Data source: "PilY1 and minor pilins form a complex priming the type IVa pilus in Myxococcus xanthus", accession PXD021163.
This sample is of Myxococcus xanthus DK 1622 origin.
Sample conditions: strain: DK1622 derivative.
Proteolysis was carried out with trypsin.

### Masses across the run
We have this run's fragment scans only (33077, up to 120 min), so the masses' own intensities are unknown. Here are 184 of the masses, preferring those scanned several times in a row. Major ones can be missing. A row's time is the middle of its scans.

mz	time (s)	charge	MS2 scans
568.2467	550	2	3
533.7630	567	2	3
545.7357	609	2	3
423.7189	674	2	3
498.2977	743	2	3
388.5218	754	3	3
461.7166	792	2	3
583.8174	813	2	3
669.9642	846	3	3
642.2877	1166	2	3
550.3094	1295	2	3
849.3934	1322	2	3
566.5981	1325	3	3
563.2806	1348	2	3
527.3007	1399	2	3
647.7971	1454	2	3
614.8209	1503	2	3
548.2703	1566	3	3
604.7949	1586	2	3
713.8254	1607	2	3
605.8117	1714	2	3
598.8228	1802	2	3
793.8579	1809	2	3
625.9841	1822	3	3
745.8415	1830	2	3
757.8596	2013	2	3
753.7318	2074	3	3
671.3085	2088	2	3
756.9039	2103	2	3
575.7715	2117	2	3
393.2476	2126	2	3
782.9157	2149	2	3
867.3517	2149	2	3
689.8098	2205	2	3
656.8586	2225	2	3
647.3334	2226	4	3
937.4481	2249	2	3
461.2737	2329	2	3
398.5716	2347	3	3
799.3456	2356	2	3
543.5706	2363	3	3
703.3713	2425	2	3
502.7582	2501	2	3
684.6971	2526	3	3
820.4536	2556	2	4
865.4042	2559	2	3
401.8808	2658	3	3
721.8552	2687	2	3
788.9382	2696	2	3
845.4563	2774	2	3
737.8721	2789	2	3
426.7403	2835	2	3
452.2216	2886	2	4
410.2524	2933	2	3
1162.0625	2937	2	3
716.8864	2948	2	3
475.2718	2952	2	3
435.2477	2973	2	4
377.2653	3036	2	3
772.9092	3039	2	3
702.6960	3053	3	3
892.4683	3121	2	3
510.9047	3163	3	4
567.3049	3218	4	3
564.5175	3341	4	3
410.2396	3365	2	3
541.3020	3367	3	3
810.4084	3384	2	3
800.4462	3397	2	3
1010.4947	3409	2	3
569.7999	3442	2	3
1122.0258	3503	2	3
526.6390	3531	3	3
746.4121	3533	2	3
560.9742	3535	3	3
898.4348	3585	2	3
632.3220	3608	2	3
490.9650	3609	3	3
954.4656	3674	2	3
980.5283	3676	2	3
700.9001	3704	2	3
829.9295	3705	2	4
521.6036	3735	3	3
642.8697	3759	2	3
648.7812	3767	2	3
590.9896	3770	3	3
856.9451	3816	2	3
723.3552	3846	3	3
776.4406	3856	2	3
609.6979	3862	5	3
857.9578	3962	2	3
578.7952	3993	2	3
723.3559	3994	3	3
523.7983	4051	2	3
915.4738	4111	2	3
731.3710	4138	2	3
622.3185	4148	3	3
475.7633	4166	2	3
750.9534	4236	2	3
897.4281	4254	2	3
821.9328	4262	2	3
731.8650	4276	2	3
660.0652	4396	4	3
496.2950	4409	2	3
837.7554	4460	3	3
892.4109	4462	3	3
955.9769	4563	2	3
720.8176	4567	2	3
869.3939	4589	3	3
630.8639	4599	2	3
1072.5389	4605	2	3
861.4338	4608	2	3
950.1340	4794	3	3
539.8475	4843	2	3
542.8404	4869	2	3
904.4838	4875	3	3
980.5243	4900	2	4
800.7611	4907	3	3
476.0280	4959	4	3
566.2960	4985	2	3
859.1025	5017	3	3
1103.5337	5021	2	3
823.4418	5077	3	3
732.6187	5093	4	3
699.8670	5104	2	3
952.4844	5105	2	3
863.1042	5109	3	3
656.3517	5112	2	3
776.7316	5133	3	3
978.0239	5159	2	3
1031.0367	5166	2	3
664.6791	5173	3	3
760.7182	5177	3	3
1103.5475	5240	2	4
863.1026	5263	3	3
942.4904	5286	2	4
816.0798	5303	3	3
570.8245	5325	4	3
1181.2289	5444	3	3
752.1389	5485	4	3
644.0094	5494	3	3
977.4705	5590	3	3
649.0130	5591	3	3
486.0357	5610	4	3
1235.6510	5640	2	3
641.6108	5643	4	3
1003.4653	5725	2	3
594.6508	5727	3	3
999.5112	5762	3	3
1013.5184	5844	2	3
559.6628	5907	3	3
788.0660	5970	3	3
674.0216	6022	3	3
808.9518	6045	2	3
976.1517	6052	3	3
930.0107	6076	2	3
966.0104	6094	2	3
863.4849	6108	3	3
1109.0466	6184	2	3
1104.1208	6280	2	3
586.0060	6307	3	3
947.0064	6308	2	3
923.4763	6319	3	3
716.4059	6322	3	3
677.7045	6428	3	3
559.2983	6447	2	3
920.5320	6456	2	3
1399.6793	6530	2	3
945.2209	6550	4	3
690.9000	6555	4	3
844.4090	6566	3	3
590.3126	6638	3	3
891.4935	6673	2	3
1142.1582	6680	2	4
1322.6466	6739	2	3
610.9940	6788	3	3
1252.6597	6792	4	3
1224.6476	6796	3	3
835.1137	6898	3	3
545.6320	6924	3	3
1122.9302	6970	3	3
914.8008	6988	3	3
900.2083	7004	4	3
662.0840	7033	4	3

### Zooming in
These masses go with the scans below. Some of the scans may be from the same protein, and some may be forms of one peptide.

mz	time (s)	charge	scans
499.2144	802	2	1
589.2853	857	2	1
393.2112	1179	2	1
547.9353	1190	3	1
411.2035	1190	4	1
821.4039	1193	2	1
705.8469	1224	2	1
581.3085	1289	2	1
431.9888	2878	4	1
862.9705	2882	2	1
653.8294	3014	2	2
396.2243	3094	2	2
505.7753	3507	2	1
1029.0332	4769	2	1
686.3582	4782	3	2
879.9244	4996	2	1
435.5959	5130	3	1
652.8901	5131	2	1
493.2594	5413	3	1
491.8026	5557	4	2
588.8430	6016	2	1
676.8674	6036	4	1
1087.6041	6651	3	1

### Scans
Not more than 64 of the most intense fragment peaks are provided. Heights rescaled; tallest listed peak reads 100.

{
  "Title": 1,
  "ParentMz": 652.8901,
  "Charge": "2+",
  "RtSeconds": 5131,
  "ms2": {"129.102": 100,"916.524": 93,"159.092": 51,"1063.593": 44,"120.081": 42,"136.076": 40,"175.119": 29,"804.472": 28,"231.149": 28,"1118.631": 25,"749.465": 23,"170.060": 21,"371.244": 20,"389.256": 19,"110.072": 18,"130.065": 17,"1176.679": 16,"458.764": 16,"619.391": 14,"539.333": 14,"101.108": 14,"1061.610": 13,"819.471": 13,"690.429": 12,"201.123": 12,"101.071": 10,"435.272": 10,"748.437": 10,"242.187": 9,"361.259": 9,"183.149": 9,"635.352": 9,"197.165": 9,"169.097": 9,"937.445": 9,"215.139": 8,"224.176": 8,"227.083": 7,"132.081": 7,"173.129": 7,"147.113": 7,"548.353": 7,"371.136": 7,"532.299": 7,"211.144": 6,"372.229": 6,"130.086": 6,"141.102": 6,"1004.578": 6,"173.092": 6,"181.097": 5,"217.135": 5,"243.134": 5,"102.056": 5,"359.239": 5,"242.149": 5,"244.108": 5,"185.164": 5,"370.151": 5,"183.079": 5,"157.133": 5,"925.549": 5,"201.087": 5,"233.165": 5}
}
What each peak is: 175.119 = y1 +R | 359.239 = y3 +LA | 635.352 = y5 +FE | 748.437 = y6 +L | 819.471 = y7 +A | 916.524 = y8 +P | 458.764 = y8(2+) | 1063.593 = y9 +F | 532.299 = y9(2+) | 1176.679 = y10 +L | 242.187 = b2 +KL | 389.256 = b3 +F | 224.176 = b2-H2O | 371.244 = b3-H2O | 372.229 = b3-NH3 | 539.333 = b5-H2O | 101.108 = a1 | 361.259 = a3 | 102.056 = imm(E) | 120.081 = imm(F)
Best candidate: KLFPALFELAR, 99%
Protein: Glucose-6-phosphate 1-dehydrogenase (zwf, Q1DDQ9)
Looks chimeric with: WGGSINAAIFLR (2+), giving 244.108 = b2 | 435.272 = y3 | 548.353 = y4 | 619.391 = y5 | 690.429 = y6 | 804.472 = y7 | 1061.610 = y10 | 1118.631 = y11

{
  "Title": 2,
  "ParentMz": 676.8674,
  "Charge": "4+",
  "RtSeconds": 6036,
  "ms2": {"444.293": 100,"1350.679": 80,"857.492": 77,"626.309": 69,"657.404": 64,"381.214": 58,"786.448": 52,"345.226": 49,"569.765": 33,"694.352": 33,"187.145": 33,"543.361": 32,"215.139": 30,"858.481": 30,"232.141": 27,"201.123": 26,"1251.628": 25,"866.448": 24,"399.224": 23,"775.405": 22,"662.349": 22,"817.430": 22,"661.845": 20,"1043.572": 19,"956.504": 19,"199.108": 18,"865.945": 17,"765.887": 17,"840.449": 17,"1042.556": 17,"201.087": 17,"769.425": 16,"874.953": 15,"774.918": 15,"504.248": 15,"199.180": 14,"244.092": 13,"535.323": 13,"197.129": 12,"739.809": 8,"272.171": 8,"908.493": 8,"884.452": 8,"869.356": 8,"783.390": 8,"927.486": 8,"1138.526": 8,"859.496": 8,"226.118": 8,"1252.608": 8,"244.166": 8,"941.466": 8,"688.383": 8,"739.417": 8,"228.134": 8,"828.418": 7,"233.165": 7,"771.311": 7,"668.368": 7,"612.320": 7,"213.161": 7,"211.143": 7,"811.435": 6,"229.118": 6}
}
What each peak is: 232.141 = y2 +GR | 345.226 = y3 +L | 444.293 = y4 +V | 543.361 = y5 +V | 657.404 = y6 +N | 786.448 = y7 +E | 857.492 = y8 +A | 228.134 = b3 +GIG | 504.248 = b9(2+) | 1138.526 = b10 +M | 569.765 = b10(2+) | 626.309 = b11(2+) +L | 1350.679 = b12 +V | 874.953 = b16(2+) | 769.425 = y7-NH3 | 840.449 = y8-NH3 | 765.887 = b14-H2O(2+) | 865.945 = b16-H2O(2+) | 866.448 = b16-NH3(2+) | 187.145 = internal TL-CO | 197.129 = internal VP | 199.108 = internal PT | 201.087 = internal AE | 201.123 = internal LS | 213.161 = internal LV | 215.139 = internal TL | 244.092 = internal EN | 399.224 = internal PTLS
Best candidate: GIGMVHQHFMLVPTLSVAENVVLGR, 99%
Protein: ABC transporter, ATP-binding protein (MXAN_5712, Q1D0H3)

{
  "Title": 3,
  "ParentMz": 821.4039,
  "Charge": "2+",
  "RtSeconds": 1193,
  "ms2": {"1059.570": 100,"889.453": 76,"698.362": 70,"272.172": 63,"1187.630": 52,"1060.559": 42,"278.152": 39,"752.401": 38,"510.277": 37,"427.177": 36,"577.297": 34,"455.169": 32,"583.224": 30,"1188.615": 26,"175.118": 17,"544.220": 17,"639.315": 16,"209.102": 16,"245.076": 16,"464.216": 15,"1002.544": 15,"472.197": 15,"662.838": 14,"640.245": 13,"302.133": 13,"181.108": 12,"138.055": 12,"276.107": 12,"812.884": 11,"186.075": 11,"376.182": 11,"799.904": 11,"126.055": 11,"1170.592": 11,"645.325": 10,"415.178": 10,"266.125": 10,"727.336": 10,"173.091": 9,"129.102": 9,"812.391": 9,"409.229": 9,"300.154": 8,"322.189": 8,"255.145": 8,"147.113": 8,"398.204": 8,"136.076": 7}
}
What each peak is: 175.118 = y1 +R | 272.172 = y2 +P | 409.229 = y3 +H | 510.277 = y4 +T | 639.315 = y5 +E | 752.401 = y6 +I | 889.453 = y7 +H | 1002.544 = y8 +L | 1059.570 = y9 +G | 1187.630 = y10 +Q | 662.838 = y11(2+) +H | 698.362 = y12(2+) +A | 455.169 = b4 | 583.224 = b5 +Q | 640.245 = b6 +G | 255.145 = y2-NH3 | 1170.592 = y10-NH3 | 427.177 = a4 | 812.391 = precursor-H2O(2+) | 812.884 = precursor-NH3(2+) | 181.108 = internal AH-CO | 209.102 = internal AH | 266.125 = internal HQ
Best candidate: MDAHQGLHIETHPR, 90%
Protein: Glucose-6-phosphate 1-dehydrogenase (zwf, Q1DDQ9)

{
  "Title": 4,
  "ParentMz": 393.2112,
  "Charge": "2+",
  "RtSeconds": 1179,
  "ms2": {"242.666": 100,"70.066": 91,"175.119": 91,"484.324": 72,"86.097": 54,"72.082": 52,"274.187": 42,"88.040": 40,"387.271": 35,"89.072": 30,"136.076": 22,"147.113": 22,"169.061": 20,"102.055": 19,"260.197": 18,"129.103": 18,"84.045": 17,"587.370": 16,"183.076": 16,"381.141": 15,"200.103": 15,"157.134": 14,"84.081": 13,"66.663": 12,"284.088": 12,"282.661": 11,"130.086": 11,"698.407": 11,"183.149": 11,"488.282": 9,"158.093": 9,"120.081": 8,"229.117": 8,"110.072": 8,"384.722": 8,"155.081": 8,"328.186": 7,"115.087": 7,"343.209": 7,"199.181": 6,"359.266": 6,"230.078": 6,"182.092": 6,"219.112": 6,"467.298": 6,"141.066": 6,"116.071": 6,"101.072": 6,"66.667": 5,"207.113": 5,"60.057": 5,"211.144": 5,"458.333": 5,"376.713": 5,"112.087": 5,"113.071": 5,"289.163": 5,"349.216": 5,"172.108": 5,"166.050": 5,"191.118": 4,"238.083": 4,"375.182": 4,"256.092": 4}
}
What each peak is: 175.119 = y1 +R | 274.187 = y2 +V | 387.271 = y3 +L | 484.324 = y4 +P | 242.666 = y4(2+) | 158.093 = y1-NH3 | 467.298 = y4-NH3 | 169.061 = b2-H2O | 284.088 = b3-H2O | 381.141 = b4-H2O | 102.055 = a1 | 183.149 = internal PL-CO | 211.144 = internal PL | 70.066 = imm(P) | 72.082 = imm(V) | 84.045 = imm(E-H2O) | 86.097 = imm(L/I) | 88.040 = imm(D) | 112.087 = imm(R-NH3)
Best candidate: EGDPLVR, 99%
Protein: Glucose-6-phosphate 1-dehydrogenase (zwf, Q1DDQ9)

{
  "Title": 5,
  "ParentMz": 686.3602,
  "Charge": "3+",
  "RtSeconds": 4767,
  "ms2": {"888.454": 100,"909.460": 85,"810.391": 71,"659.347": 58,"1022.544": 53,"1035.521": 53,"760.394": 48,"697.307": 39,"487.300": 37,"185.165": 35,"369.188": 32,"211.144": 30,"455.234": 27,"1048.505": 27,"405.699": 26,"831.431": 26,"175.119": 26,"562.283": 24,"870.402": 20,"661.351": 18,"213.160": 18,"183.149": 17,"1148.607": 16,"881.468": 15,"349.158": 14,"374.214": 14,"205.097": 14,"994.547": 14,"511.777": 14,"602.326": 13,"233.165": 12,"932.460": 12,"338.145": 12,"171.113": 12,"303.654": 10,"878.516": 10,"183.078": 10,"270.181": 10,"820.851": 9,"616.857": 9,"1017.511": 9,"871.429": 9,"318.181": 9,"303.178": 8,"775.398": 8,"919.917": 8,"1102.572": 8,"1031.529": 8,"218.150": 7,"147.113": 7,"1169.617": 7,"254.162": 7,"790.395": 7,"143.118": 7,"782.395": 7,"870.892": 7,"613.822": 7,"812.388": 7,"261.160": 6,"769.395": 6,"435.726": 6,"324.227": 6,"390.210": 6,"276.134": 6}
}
What each peak is: 175.119 = y1 +R | 303.178 = y2 +Q | 374.214 = y3 +A | 487.300 = y4 +L | 602.326 = y5 +D | 659.347 = y6 +G | 760.394 = y7 +T | 831.431 = y8 +A | 888.454 = y9 +G | 1035.521 = y10 +F | 1148.607 = y11 +L | 254.162 = b2 +RP | 369.188 = b3 +D | 697.307 = b6 +PC(+57.02)A | 349.158 = b6(2+) | 810.391 = b7 +L | 405.699 = b7(2+) | 909.460 = b8 +V | 455.234 = b8(2+) | 1022.544 = b9 +L | 511.777 = b9(2+) | 1169.617 = b10 +F | 613.822 = b11(2+) +G | 871.429 = y9-NH3 | 435.726 = y9-H2O(2+) | 1017.511 = y10-H2O | 782.395 = a7 | 881.468 = a8 | 994.547 = a9 | 185.165 = internal LV-CO | 205.097 = internal FG | 213.160 = internal LV | 233.165 = internal LF-CO | 261.160 = internal LF | 276.134 = internal FGA | 318.181 = internal LFG
Best candidate: RPDPC(+57.02)ALVLFGATGDLAQR, 99%
Protein: Glucose-6-phosphate 1-dehydrogenase (zwf, Q1DDQ9)
Looks chimeric with: EAHPGMAFVDGDAHGFVVLEVGGTEAK (4+), giving 147.113 = y1 | 218.150 = y2 | 338.145 = b3 | 562.283 = y6 | 661.351 = y7 | 790.395 = y8

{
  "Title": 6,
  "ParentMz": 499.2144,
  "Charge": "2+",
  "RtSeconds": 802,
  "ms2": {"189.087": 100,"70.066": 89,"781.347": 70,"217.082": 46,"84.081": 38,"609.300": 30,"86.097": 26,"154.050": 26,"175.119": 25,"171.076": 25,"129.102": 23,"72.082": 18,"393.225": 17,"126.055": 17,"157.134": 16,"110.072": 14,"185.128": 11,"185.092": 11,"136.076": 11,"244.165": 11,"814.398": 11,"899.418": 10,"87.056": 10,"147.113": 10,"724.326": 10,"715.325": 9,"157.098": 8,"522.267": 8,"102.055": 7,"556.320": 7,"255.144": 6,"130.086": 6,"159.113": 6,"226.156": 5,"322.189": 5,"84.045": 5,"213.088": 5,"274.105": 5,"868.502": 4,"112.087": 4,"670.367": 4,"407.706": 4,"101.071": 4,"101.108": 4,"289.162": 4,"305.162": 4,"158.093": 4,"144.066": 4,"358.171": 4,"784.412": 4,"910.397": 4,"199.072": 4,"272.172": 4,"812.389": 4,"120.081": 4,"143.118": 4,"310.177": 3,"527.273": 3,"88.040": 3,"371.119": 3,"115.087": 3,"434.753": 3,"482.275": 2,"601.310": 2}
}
What each peak is: 175.119 = y1 +R | 322.189 = y2 +F | 393.225 = y3 +A | 522.267 = y4 +E | 609.300 = y5 +S | 724.326 = y6 +D | 781.347 = y7 +G | 910.397 = y8 +E | 217.082 = b2 +SE | 274.105 = b3 +G | 158.093 = y1-NH3 | 305.162 = y2-NH3 | 199.072 = b2-H2O | 371.119 = b4-H2O | 189.087 = a2 | 84.045 = imm(E-H2O) | 88.040 = imm(D) | 102.055 = imm(E) | 112.087 = imm(R-NH3) | 120.081 = imm(F)
Best candidate: SEGDSEAFR, 99%
Protein: Glucose-6-phosphate 1-dehydrogenase (zwf, Q1DDQ9)

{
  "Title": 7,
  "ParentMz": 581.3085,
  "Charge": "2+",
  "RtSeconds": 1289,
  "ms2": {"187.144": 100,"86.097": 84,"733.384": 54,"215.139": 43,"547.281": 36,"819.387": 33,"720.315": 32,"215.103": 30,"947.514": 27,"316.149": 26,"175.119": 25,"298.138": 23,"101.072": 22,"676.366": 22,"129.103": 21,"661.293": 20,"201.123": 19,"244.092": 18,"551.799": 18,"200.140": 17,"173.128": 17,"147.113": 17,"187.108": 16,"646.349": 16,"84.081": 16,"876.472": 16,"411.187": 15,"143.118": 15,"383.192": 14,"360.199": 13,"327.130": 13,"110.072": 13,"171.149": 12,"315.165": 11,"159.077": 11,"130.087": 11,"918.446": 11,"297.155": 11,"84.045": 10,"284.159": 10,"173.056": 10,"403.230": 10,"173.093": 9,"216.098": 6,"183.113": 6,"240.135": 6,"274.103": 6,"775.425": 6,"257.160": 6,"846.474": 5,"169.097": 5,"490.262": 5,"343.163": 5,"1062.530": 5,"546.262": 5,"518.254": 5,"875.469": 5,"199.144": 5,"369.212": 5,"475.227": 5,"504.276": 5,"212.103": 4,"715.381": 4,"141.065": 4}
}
What each peak is: 147.113 = y1 +K | 403.230 = y3 +QQ | 490.262 = y4 +S | 547.281 = y5 +G | 646.349 = y6 +V | 733.384 = y7 +S | 846.474 = y8 +L | 947.514 = y9 +T | 1062.530 = y10 +D | 215.103 = b2 +VD | 316.149 = b3 +T | 129.103 = y1-H2O | 130.087 = y1-NH3 | 257.160 = y2-H2O | 315.165 = y6-NH3(2+) | 715.381 = y7-H2O | 298.138 = b3-H2O | 187.108 = a2 | 84.045 = imm(Q-NH3) | 84.081 = imm(K-NH3) | 86.097 = imm(L/I) | 101.072 = imm(Q)
Best candidate: VDTLSVGSQQK, 99%
Protein: ABC transporter, ATP-binding protein (MXAN_5712, Q1D0H3)
Looks chimeric with: TLATVTATGQAK (2+), giving 215.139 = b2 | 504.276 = y5 | 676.366 = y7 | 775.425 = y8 | 876.472 = y9

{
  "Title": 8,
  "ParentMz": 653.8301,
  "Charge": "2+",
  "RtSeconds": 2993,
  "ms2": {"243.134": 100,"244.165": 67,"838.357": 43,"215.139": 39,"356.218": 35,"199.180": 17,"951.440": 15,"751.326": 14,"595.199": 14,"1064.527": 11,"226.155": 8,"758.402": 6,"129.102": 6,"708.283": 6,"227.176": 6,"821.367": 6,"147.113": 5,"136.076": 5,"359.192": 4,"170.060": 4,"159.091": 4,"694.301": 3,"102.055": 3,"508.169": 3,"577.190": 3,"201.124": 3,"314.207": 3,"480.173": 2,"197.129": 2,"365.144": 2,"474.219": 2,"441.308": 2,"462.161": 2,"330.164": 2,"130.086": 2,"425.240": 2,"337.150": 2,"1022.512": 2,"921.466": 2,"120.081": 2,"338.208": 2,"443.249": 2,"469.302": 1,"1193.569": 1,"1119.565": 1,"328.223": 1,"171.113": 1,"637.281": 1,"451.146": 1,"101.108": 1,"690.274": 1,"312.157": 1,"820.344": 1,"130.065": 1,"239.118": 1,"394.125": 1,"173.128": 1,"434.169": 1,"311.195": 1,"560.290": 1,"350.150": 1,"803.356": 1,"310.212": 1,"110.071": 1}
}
What each peak is: 147.113 = y1 +K | 244.165 = y2 +P | 359.192 = y3 +D | 474.219 = y4 +D | 637.281 = y5 +Y | 694.301 = y6 +G | 751.326 = y7 +G | 838.357 = y8 +S | 951.440 = y9 +I | 1064.527 = y10 +L | 1193.569 = y11 +E | 243.134 = b2 +LE | 356.218 = b3 +L | 469.302 = b4 +I | 129.102 = y1-H2O | 130.086 = y1-NH3 | 226.155 = y2-H2O | 820.344 = y8-H2O | 338.208 = b3-H2O | 215.139 = a2 | 328.223 = a3 | 441.308 = a4 | 173.128 = internal IS-CO | 199.180 = internal LI-CO | 201.124 = internal IS | 227.176 = internal LI | 314.207 = internal LIS | 365.144 = internal SGGY | 394.125 = internal YDD | 443.249 = internal ELIS | 451.146 = internal GYDD | 101.108 = imm(K) | 102.055 = imm(E) | 136.076 = imm(Y)
Best candidate: LELISGGYDDPK, 99%
Protein: Glucose-6-phosphate 1-dehydrogenase (zwf, Q1DDQ9)

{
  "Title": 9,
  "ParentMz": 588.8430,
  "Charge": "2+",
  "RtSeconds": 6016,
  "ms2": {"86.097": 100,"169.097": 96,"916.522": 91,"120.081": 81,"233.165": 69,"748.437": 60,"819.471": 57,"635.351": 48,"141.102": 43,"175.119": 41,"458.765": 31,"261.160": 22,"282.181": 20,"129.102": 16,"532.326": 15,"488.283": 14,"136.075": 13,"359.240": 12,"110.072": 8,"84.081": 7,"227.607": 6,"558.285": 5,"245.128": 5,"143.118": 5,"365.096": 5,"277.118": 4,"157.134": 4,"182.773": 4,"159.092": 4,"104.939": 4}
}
Against scan 1, this peptide measures about 128.09 Da lighter. Recurring here: that scan's y1, y3, y5, y6, y7, y8 and y8(2+). Moved by the same mass: that scan's b3 to 261.160 (b2 here).
What each peak is: 175.119 = y1 +R | 359.240 = y3 +LA | 488.283 = y4 +E | 635.351 = y5 +F | 748.437 = y6 +L | 819.471 = y7 +A | 916.522 = y8 +P | 458.765 = y8(2+) | 261.160 = b2 +LF | 233.165 = a2 | 141.102 = internal PA-CO | 169.097 = internal PA | 245.128 = internal FP | 277.118 = internal FE | 282.181 = internal PAL | 86.097 = imm(L/I) | 120.081 = imm(F)
Best candidate: LFPALFELAR, 99%
Protein: Glucose-6-phosphate 1-dehydrogenase (zwf, Q1DDQ9)

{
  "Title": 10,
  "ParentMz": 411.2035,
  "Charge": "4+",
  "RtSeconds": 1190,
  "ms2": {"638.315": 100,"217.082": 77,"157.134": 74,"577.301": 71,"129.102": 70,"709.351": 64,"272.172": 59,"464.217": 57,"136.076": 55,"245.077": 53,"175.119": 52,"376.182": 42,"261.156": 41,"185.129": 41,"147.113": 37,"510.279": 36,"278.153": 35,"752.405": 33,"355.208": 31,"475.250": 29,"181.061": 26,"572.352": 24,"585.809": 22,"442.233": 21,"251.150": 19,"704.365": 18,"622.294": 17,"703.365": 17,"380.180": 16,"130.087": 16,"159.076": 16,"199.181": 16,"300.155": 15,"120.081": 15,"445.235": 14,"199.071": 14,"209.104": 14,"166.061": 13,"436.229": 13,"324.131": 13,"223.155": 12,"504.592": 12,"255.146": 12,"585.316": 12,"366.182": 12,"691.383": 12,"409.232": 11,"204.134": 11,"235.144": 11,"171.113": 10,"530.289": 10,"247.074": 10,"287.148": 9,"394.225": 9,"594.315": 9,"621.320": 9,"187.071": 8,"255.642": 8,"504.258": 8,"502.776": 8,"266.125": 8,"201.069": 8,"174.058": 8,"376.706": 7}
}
The same neutral mass as scan 3, at another charge and at about the same time. Shared peaks include that scan's y1, y2, y3, y4 and y6.
What each peak is: 175.119 = y1 +R | 272.172 = y2 +P | 409.232 = y3 +H | 510.279 = y4 +T | 255.642 = y4(2+) | 752.405 = y6 +IE | 376.706 = y6(2+) | 445.235 = y7(2+) +H | 530.289 = y9(2+) +GL | 594.315 = y10(2+) +Q | 442.233 = y11(3+) +H | 504.258 = y13(3+) +DA | 247.074 = b2 +MD | 255.146 = y2-NH3 | 622.294 = y5-NH3 | 436.229 = y7-H2O(2+) | 585.316 = y10-H2O(2+) | 585.809 = y10-NH3(2+) | 324.131 = internal DAH | 504.592 = y13(3+) isotope
Best candidate: MDAHQGLHIETHPR, 99%
Protein: Glucose-6-phosphate 1-dehydrogenase (zwf, Q1DDQ9)

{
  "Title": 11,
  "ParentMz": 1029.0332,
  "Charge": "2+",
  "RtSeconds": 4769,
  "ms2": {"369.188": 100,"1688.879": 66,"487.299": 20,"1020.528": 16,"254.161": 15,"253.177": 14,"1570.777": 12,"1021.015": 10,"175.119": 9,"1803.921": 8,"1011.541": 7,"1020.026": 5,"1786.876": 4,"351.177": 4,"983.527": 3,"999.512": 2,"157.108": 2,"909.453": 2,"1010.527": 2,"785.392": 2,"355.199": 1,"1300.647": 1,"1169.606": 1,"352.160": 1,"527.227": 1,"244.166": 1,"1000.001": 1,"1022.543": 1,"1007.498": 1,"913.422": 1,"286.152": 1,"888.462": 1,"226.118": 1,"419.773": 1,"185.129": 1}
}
The same neutral mass as scan 5, at another charge and at about the same time. Recurring here: that scan's b2, b3, b8, b9, b10, y1, y4 and y9.
What each peak is: 175.119 = y1 +R | 487.299 = y4 +LAQ | 888.462 = y9 | 1688.879 = y16 | 1803.921 = y17 +D | 254.161 = b2 +RP | 369.188 = b3 +D | 909.453 = b8 | 1022.543 = b9 +L | 1169.606 = b10 +F | 1570.777 = b15 | 157.108 = y1-H2O | 286.152 = y2-NH3 | 1786.876 = y17-NH3 | 351.177 = b3-H2O | 352.160 = b3-NH3 | 1020.026 = precursor-H2O(2+) | 1020.528 = precursor-NH3(2+) | 185.129 = internal AL
Best candidate: RPDPC(+57.02)ALVLFGATGDLAQR, 90%
Protein: Glucose-6-phosphate 1-dehydrogenase (zwf, Q1DDQ9)

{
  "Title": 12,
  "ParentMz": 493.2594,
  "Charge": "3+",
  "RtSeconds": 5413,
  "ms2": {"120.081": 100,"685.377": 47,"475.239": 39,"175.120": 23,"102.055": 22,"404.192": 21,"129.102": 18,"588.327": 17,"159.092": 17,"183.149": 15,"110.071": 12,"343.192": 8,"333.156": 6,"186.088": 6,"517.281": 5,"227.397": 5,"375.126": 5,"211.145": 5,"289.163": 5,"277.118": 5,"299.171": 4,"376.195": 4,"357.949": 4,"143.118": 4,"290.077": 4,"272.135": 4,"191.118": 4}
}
What each peak is: 175.120 = y1 +R | 289.163 = y2 +N | 475.239 = y3 +W | 588.327 = y4 +L | 685.377 = y5 +P | 343.192 = y5(2+) | 333.156 = b3 +FAN | 404.192 = b4 +A | 517.281 = b5 +I | 272.135 = y2-NH3 | 191.118 = a2 | 376.195 = a4 | 183.149 = internal PL-CO | 186.088 = internal AN | 211.145 = internal PL | 277.118 = internal FE | 299.171 = internal NAI | 102.055 = imm(E) | 120.081 = imm(F) | 159.092 = imm(W)
Best candidate: FANAIFEPLWNR, 99%
Protein: Glucose-6-phosphate 1-dehydrogenase (zwf, Q1DDQ9)

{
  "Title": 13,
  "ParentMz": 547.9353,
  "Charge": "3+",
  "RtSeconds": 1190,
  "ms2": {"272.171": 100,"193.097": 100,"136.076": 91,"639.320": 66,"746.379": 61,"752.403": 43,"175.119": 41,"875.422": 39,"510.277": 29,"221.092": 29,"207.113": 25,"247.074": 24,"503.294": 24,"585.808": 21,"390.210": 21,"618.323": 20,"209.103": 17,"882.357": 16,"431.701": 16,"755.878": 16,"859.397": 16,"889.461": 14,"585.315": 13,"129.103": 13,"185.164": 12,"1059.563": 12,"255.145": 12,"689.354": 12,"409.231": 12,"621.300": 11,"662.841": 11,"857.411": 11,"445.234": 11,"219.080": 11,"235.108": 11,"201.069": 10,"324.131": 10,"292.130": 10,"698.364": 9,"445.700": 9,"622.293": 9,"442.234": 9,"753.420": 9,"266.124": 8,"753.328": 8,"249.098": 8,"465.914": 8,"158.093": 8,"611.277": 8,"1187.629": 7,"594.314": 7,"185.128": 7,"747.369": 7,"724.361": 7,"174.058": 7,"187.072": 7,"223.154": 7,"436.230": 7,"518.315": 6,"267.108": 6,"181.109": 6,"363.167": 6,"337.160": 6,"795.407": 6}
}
The same neutral mass as scan 10, at another charge and at about the same time. Recurring here: that scan's y1, y2, y3, y4, y6, y7(2+), y10(2+) and y11(3+).
What each peak is: 175.119 = y1 +R | 272.171 = y2 +P | 409.231 = y3 +H | 510.277 = y4 +T | 639.320 = y5 +E | 752.403 = y6 +I | 889.461 = y7 +H | 445.234 = y7(2+) | 1059.563 = y9 +GL | 1187.629 = y10 +Q | 594.314 = y10(2+) | 662.841 = y11(2+) +H | 442.234 = y11(3+) | 698.364 = y12(2+) +A | 465.914 = y12(3+) | 755.878 = y13(2+) +D | 247.074 = b2 +MD | 753.328 = b7 | 445.700 = b8(2+) +H | 158.093 = y1-NH3 | 255.145 = y2-NH3 | 622.293 = y5-NH3 | 436.230 = y7-H2O(2+) | 585.315 = y10-H2O(2+) | 585.808 = y10-NH3(2+) | 689.354 = y12-H2O(2+) | 747.369 = y13-NH3(2+) | 219.080 = a2 | 181.109 = internal AH-CO | 187.072 = internal DA | 209.103 = internal AH | 266.124 = internal HQ | 324.131 = internal DAH | 337.160 = internal AHQ
Best candidate: MDAHQGLHIETHPR, 99%
Protein: Glucose-6-phosphate 1-dehydrogenase (zwf, Q1DDQ9)
Looks chimeric with: GYEGADLSQR (2+), giving 221.092 = b2 | 390.210 = y3 | 503.294 = y4 | 618.323 = y5 | 746.379 = y7 | 875.422 = y8

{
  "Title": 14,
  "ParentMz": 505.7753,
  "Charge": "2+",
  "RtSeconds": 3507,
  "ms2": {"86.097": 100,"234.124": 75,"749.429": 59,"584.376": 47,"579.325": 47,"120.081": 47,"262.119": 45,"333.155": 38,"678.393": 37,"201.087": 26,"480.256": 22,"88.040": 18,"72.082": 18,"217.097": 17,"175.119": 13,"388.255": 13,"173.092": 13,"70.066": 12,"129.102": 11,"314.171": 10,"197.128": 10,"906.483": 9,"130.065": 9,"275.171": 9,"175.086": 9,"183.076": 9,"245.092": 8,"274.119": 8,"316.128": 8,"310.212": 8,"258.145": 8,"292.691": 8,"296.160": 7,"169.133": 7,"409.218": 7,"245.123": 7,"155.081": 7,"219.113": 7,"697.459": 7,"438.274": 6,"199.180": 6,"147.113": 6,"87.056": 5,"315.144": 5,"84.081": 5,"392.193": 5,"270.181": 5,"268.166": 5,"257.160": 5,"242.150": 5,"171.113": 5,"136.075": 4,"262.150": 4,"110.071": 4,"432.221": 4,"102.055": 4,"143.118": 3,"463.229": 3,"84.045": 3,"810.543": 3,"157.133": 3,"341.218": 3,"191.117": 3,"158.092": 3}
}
What each peak is: 175.119 = y1 +R | 262.150 = y2 +S | 409.218 = y3 +F | 480.256 = y4 +A | 579.325 = y5 +V | 678.393 = y6 +V | 749.429 = y7 +A | 262.119 = b2 +NF | 333.155 = b3 +A | 432.221 = b4 +V | 158.092 = y1-NH3 | 245.123 = y2-NH3 | 392.193 = y3-NH3 | 463.229 = y4-NH3 | 245.092 = b2-NH3 | 315.144 = b3-H2O | 316.128 = b3-NH3 | 87.056 = a1 | 234.124 = a2 | 143.118 = internal AV-CO | 171.113 = internal AV | 191.117 = internal FA-CO | 219.113 = internal FA | 270.181 = internal AVV | 341.218 = internal AVVA | 72.082 = imm(V) | 120.081 = imm(F)
Best candidate: NFAVVAFSR, 99%
Protein: Glucose-6-phosphate 1-dehydrogenase (zwf, Q1DDQ9)
Looks chimeric with: EALLPVIQK (2+), giving 147.113 = y1 | 201.087 = b2 | 275.171 = y2 | 314.171 = b3 | 388.255 = y3 | 584.376 = y5 | 697.459 = y6 | 810.543 = y7

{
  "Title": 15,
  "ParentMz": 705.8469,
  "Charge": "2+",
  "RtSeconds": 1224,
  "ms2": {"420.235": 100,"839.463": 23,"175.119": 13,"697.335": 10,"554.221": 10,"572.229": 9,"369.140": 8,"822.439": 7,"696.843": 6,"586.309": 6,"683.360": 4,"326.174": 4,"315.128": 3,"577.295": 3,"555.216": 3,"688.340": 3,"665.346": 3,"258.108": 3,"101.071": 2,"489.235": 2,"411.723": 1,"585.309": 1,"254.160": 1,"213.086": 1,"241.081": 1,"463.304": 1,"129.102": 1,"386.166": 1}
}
What each peak is: 175.119 = y1 +R | 586.309 = y4 +PWQ | 839.463 = y6 +PR | 420.235 = y6(2+) | 577.295 = y9(2+) +QAD | 258.108 = b2 +QE | 386.166 = b3 +Q | 572.229 = b5 +AD | 822.439 = y6-NH3 | 411.723 = y6-NH3(2+) | 241.081 = b2-NH3 | 369.140 = b3-NH3 | 554.221 = b5-H2O | 101.071 = a1 | 696.843 = precursor-H2O(2+) | 697.335 = precursor-NH3(2+) | 213.086 = internal DP | 254.160 = internal PR | 315.128 = internal QAD | 665.346 = internal PRPWQ
Best candidate: QEQADPRPWQR, 99%
Protein: Glucose-6-phosphate 1-dehydrogenase (zwf, Q1DDQ9)

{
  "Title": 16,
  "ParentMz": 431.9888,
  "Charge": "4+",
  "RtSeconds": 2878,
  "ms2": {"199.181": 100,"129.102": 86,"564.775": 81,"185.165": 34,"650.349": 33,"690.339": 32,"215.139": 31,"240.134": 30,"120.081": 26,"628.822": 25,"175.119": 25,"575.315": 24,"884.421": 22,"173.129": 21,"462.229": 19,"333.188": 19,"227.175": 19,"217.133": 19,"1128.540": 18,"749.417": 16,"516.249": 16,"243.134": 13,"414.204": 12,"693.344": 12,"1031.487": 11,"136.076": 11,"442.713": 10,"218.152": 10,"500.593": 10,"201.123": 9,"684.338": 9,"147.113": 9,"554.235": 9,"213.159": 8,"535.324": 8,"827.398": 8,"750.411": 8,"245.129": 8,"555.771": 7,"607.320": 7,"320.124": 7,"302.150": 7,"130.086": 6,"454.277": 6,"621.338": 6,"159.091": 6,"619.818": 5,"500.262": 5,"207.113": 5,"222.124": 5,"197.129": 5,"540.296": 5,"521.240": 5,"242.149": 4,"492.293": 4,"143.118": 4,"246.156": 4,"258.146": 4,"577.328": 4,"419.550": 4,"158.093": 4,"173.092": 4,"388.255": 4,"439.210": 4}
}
What each peak is: 175.119 = y1 +R | 246.156 = y2 +A | 333.188 = y3 +S | 462.229 = y4 +E | 575.315 = y5 +L | 690.339 = y6 +D | 827.398 = y7 +H | 414.204 = y7(2+) | 884.421 = y8 +G | 442.713 = y8(2+) | 1031.487 = y9 +F | 516.249 = y9(2+) | 1128.540 = y10 +P | 564.775 = y10(2+) | 628.822 = y11(2+) +K | 419.550 = y11(3+) | 693.344 = y12(2+) +E | 500.262 = y13(3+) +I | 227.175 = b2 +LI | 158.093 = y1-NH3 | 555.771 = y10-H2O(2+) | 619.818 = y11-H2O(2+) | 684.338 = y12-H2O(2+) | 199.181 = a2 | 215.139 = internal IE-CO | 217.133 = internal PF-CO | 240.134 = internal EK-H2O | 243.134 = internal IE | 245.129 = internal PF | 258.146 = internal EK | 302.150 = internal PFG | 439.210 = internal PFGH | 554.235 = internal PFGHD | 120.081 = imm(F)
Best candidate: LIIEKPFGHDLESAR, 99%
Protein: Glucose-6-phosphate 1-dehydrogenase (zwf, Q1DDQ9)

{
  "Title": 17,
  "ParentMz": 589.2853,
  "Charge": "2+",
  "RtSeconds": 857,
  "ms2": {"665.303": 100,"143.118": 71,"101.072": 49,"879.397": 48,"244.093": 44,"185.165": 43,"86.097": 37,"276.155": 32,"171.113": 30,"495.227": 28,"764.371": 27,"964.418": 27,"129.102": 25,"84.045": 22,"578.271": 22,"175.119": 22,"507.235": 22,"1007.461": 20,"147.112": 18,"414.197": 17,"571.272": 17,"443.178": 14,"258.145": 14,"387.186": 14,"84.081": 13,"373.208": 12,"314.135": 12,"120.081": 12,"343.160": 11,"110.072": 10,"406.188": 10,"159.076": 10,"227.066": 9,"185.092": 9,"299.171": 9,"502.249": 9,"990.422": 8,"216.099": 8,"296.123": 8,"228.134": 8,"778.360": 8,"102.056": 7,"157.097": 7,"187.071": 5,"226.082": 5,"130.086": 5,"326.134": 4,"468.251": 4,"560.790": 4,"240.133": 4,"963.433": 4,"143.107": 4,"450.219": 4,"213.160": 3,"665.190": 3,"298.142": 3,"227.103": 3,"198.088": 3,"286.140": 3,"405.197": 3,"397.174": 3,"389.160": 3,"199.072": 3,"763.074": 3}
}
What each peak is: 175.119 = y1 +R | 406.188 = y3 +C(+57.02)A | 507.235 = y4 +T | 578.271 = y5 +A | 665.303 = y6 +S | 764.371 = y7 +V | 879.397 = y8 +D | 1007.461 = y9 +Q | 171.113 = b2 +AV | 299.171 = b3 +Q | 414.197 = b4 +D | 389.160 = y3-NH3 | 990.422 = y9-NH3 | 495.227 = y9-H2O(2+) | 397.174 = b4-NH3 | 143.118 = a2 | 159.076 = internal SA | 216.099 = internal QD-CO | 228.134 = internal VQ | 240.133 = internal VSA-H2O | 244.093 = internal QD | 258.145 = internal VSA | 343.160 = internal VQD | 84.045 = imm(Q-NH3) | 101.072 = imm(Q)
Best candidate: AVQDVSATC(+57.02)AR, 99%
Protein: ABC transporter, ATP-binding protein (MXAN_5712, Q1D0H3)

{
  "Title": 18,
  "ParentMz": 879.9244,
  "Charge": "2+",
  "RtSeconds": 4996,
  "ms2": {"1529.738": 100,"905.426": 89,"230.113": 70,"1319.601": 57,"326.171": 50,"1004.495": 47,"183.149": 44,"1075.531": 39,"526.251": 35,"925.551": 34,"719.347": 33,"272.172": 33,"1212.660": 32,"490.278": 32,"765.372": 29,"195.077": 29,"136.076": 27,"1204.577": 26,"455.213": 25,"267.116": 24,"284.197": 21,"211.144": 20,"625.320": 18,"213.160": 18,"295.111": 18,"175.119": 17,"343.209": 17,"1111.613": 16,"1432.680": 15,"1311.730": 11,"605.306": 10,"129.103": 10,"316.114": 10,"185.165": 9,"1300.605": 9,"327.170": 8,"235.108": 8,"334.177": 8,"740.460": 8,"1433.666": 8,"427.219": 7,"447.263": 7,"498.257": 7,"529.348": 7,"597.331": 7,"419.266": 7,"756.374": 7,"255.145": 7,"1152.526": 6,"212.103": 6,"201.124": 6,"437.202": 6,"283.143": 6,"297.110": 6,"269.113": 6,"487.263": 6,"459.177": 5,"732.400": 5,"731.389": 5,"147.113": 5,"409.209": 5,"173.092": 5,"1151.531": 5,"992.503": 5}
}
What each peak is: 175.119 = y1 +R | 272.172 = y2 +P | 343.209 = y3 +A | 490.278 = y4 +F | 605.306 = y5 +D | 719.347 = y6 +N | 905.426 = y7 +W | 1004.495 = y8 +V | 1075.531 = y9 +A | 1204.577 = y10 +E | 1319.601 = y11 +D | 1432.680 = y12 +L | 1529.738 = y13 +P | 765.372 = y13(2+) | 230.113 = b2 +TQ | 327.170 = b3 +P | 255.145 = y2-NH3 | 756.374 = y13-H2O(2+) | 212.103 = b2-H2O | 183.149 = internal PL-CO | 211.144 = internal PL | 316.114 = internal DEA | 326.171 = internal PLD | 455.213 = internal PLDE | 526.251 = internal PLDEA | 625.320 = internal PLDEAV
Best candidate: TQPLDEAVWNDFAPR, 99%
Protein: Glucose-6-phosphate 1-dehydrogenase (zwf, Q1DDQ9)
Looks chimeric with: LVAYVTGEPALDVAALR (2+), giving 213.160 = b2 | 284.197 = b3 | 447.263 = b4 | 529.348 = y5 | 925.551 = y9 | 1111.613 = y11 | 1212.660 = y12 | 1311.730 = y13

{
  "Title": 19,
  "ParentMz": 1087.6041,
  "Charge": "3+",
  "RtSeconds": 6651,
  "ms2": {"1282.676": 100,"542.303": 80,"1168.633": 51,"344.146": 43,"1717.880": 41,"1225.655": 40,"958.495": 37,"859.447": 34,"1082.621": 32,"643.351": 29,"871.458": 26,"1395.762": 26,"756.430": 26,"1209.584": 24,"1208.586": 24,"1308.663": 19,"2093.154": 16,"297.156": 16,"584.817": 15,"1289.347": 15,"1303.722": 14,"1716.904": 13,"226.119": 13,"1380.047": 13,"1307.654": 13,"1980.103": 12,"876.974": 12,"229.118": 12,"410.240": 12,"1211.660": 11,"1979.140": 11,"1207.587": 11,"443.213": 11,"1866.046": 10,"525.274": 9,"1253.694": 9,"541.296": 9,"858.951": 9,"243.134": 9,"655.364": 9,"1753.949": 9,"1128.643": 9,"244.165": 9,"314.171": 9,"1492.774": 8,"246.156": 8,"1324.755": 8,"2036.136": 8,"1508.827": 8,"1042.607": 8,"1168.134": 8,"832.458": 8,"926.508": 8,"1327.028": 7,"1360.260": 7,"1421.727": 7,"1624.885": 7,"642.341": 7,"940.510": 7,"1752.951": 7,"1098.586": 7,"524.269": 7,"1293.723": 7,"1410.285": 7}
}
What each peak is: 246.156 = y2 +AR | 542.303 = y5 +PAQ | 643.351 = y6 +T | 756.430 = y7 +L | 871.458 = y8 +D | 958.495 = y9 +S | 1168.633 = y11 +PL | 584.817 = y11(2+) | 1225.655 = y12 +G | 1282.676 = y13 +G | 1395.762 = y14 +L | 1508.827 = y15 +L | 1168.134 = y24(2+) | 1303.722 = y27(2+) +TGL | 243.134 = b2 +EL | 314.171 = b3 +A | 443.213 = b4 +E | 655.364 = b6 +VL | 926.508 = b9 +TGL | 1082.621 = b10 +R | 1624.885 = b16 | 1752.951 = b18 +GA | 876.974 = b18(2+) | 1866.046 = b19 +L | 1979.140 = b20 +L | 2036.136 = b21 +G | 2093.154 = b22 +G | 1360.260 = b28(2+) | 525.274 = y5-NH3 | 524.269 = b5-H2O | 832.458 = b17-H2O(2+) | 229.118 = internal EV | 297.156 = internal PAQ | 1753.949 = b18 isotope
Best candidate: ELAEVLTGLRPLTSGSGALLGGPLSDLTPAQAR, 99%
Protein: ABC transporter, ATP-binding protein (MXAN_5712, Q1D0H3)

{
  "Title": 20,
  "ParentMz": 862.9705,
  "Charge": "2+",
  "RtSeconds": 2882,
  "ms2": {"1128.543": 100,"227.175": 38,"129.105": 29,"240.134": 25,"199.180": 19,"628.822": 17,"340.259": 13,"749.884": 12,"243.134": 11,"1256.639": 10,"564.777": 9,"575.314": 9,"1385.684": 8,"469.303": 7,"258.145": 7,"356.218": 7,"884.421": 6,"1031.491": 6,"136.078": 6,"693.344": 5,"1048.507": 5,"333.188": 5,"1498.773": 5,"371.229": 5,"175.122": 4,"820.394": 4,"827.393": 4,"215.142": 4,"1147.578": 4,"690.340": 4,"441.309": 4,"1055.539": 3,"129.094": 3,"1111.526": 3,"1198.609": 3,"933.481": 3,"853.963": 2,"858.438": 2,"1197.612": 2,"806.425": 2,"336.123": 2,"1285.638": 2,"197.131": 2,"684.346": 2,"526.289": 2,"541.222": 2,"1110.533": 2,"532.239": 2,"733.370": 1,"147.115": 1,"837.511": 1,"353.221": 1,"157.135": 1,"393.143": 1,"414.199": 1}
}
Same neutral mass as scan 16, at another charge and at about the same time. Shared peaks include that scan's y7, y7(2+), y8, y9, y10, y10(2+), y11(2+) and y12(2+).
What each peak is: 333.188 = y3 +SAR | 575.314 = y5 +LE | 690.340 = y6 +D | 827.393 = y7 +H | 414.199 = y7(2+) | 884.421 = y8 +G | 1031.491 = y9 +F | 1128.543 = y10 +P | 564.777 = y10(2+) | 1256.639 = y11 +K | 628.822 = y11(2+) | 1385.684 = y12 +E | 693.344 = y12(2+) | 1498.773 = y13 +I | 749.884 = y13(2+) | 806.425 = y14(2+) +I | 227.175 = b2 +LI | 340.259 = b3 +I | 469.303 = b4 +E | 1110.533 = y10-H2O | 1111.526 = y10-NH3 | 199.180 = a2 | 441.309 = a4 | 853.963 = precursor-H2O(2+) | 240.134 = internal EK-H2O | 243.134 = internal IE | 258.145 = internal EK | 353.221 = internal IEK-H2O | 356.218 = internal IIE | 371.229 = internal IEK
Best candidate: LIIEKPFGHDLESAR, 99%
Protein: Glucose-6-phosphate 1-dehydrogenase (zwf, Q1DDQ9)

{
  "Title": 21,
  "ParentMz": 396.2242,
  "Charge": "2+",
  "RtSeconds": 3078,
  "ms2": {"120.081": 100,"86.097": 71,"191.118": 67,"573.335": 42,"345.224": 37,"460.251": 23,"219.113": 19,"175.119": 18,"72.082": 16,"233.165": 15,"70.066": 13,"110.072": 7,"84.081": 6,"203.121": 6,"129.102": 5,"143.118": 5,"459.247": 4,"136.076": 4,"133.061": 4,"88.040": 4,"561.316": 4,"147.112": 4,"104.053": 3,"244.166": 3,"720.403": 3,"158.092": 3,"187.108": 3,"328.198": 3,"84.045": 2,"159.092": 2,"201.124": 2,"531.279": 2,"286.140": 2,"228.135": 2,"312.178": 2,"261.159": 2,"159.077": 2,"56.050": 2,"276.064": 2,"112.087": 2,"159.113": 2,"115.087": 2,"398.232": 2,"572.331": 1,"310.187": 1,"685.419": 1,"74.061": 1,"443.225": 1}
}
What each peak is: 175.119 = y1 +R | 345.224 = y3 +GL | 460.251 = y4 +D | 573.335 = y5 +L | 720.403 = y6 +F | 219.113 = b2 +AF | 158.092 = y1-NH3 | 328.198 = y3-NH3 | 443.225 = y4-NH3 | 191.118 = a2 | 233.165 = internal FL-CO | 261.159 = internal FL | 286.140 = internal LDG | 86.097 = imm(L/I) | 88.040 = imm(D) | 112.087 = imm(R-NH3) | 120.081 = imm(F)
Best candidate: AFLDGLR, 80%
Protein: Enoyl-CoA hydratase (HNV28_13080, A0A7Y4HFJ1), if the peptide is right

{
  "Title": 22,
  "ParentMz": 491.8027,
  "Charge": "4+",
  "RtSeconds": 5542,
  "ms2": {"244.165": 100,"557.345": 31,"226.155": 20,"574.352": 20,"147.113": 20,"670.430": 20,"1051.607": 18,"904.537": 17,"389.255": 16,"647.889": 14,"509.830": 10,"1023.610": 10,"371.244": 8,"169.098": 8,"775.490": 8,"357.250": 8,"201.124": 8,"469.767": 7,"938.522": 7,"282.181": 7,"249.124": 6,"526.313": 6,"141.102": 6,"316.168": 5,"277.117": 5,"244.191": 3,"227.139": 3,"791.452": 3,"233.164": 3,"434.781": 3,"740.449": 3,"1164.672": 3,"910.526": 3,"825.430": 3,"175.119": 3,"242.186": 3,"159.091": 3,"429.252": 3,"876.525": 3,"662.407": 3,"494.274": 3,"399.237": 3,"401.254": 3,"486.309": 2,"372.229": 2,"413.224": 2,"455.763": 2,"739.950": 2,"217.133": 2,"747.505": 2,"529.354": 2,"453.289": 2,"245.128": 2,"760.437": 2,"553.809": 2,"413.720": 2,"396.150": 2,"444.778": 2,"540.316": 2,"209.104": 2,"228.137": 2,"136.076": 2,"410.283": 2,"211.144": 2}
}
What each peak is: 147.113 = y1 +K | 244.165 = y2 +P | 357.250 = y3 +L | 453.289 = y8(2+) | 509.830 = y9(2+) +L | 574.352 = y10(2+) +E | 647.889 = y11(2+) +F | 739.950 = y13(2+) +AL | 242.186 = b2 +KL | 389.255 = b3 +F | 486.309 = b4 +P | 557.345 = b5 +A | 670.430 = b6 +L | 226.155 = y2-H2O | 227.139 = y2-NH3 | 444.778 = y8-NH3(2+) | 371.244 = b3-H2O | 372.229 = b3-NH3 | 540.316 = b5-NH3 | 529.354 = a5 | 141.102 = internal PA-CO | 169.098 = internal PA | 209.104 = internal AH | 211.144 = internal LP | 217.133 = internal FP-CO | 245.128 = internal FP | 249.124 = internal FE-CO | 277.117 = internal FE | 282.181 = internal PAL | 316.168 = internal FPA | 429.252 = internal LFPA | 740.449 = y13(2+) isotope
Best candidate: KLFPALFELARAHLLPK, 99%
Protein: Glucose-6-phosphate 1-dehydrogenase (zwf, Q1DDQ9)

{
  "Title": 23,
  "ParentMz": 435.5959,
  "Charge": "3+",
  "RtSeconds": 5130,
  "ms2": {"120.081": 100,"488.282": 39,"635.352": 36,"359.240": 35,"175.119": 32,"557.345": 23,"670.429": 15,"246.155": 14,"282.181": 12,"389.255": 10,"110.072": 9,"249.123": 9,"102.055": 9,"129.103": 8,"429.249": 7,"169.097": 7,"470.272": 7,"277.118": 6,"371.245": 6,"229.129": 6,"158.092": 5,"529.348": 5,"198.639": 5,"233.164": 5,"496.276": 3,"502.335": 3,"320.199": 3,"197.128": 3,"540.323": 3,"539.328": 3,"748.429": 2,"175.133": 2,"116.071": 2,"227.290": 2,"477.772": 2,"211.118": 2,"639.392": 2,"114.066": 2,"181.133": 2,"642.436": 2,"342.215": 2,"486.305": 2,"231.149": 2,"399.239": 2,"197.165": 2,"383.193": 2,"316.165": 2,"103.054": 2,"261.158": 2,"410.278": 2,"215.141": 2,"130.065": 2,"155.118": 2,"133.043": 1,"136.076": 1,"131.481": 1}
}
The same neutral mass as scan 1, in a different charge state and at about the same time. Recurring here: scan 1's b3, y1, y3, y5 and y6.
What each peak is: 175.119 = y1 +R | 246.155 = y2 +A | 359.240 = y3 +L | 488.282 = y4 +E | 635.352 = y5 +F | 748.429 = y6 +L | 389.255 = b3 +KLF | 486.305 = b4 +P | 557.345 = b5 +A | 670.429 = b6 +L | 158.092 = y1-NH3 | 229.129 = y2-NH3 | 342.215 = y3-NH3 | 470.272 = y4-H2O | 371.245 = b3-H2O | 539.328 = b5-H2O | 540.323 = b5-NH3 | 529.348 = a5 | 642.436 = a6 | 169.097 = internal PA | 233.164 = internal LF-CO | 249.123 = internal FE-CO | 261.158 = internal LF | 277.118 = internal FE | 282.181 = internal PAL | 316.165 = internal FPA | 429.249 = internal LFPA | 102.055 = imm(E) | 120.081 = imm(F)
Best candidate: KLFPALFELAR, 99%
Protein: Glucose-6-phosphate 1-dehydrogenase (zwf, Q1DDQ9)

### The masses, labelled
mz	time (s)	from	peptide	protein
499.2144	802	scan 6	SEGDSEAFR	zwf
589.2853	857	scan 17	AVQDVSATC(+57.02)AR	ABC transporter, ATP-binding protein (Q1D0H3)
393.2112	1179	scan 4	EGDPLVR	zwf
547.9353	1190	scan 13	MDAHQGLHIETHPR	zwf
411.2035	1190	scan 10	MDAHQGLHIETHPR	zwf
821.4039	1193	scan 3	MDAHQGLHIETHPR	zwf
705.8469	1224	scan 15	QEQADPRPWQR	zwf
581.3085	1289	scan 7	VDTLSVGSQQK	ABC transporter, ATP-binding protein (Q1D0H3)
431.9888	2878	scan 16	LIIEKPFGHDLESAR	zwf
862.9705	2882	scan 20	LIIEKPFGHDLESAR	zwf
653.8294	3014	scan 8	LELISGGYDDPK	zwf
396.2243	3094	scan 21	AFLDGLR (uncertain)	Enoyl-CoA hydratase (A0A7Y4HFJ1), if the peptide is right
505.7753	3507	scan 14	NFAVVAFSR	zwf
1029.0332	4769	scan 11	RPDPC(+57.02)ALVLFGATGDLAQR	zwf
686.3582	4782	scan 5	RPDPC(+57.02)ALVLFGATGDLAQR	zwf
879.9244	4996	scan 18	TQPLDEAVWNDFAPR	zwf
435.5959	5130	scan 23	KLFPALFELAR	zwf
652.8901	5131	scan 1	KLFPALFELAR	zwf
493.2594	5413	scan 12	FANAIFEPLWNR	zwf
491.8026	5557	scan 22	KLFPALFELARAHLLPK	zwf
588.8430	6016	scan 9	LFPALFELAR	zwf
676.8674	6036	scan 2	GIGMVHQHFMLVPTLSVAENVVLGR	ABC transporter, ATP-binding protein (Q1D0H3)
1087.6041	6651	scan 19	ELAEVLTGLRPLTSGSGALLGGPLSDLTPAQAR	ABC transporter, ATP-binding protein (Q1D0H3)

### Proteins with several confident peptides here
- Scans 1, 3, 4, 5, 6, 8, 9, 10, 11, 12, 13, 14, 15, 16, 18, 20, 22 and 23: 13 peptides of Glucose-6-phosphate 1-dehydrogenase (zwf, Q1DDQ9). These scans cover residues 1-21, 24-77, 90-116, 165-190 and 225-236 of its 514 residues.
- Scans 2, 7, 17 and 19: 4 peptides of ABC transporter, ATP-binding protein (MXAN_5712, Q1D0H3). These scans cover residues 54-78, 91-101, 112-122 and 277-309 of its 485 residues.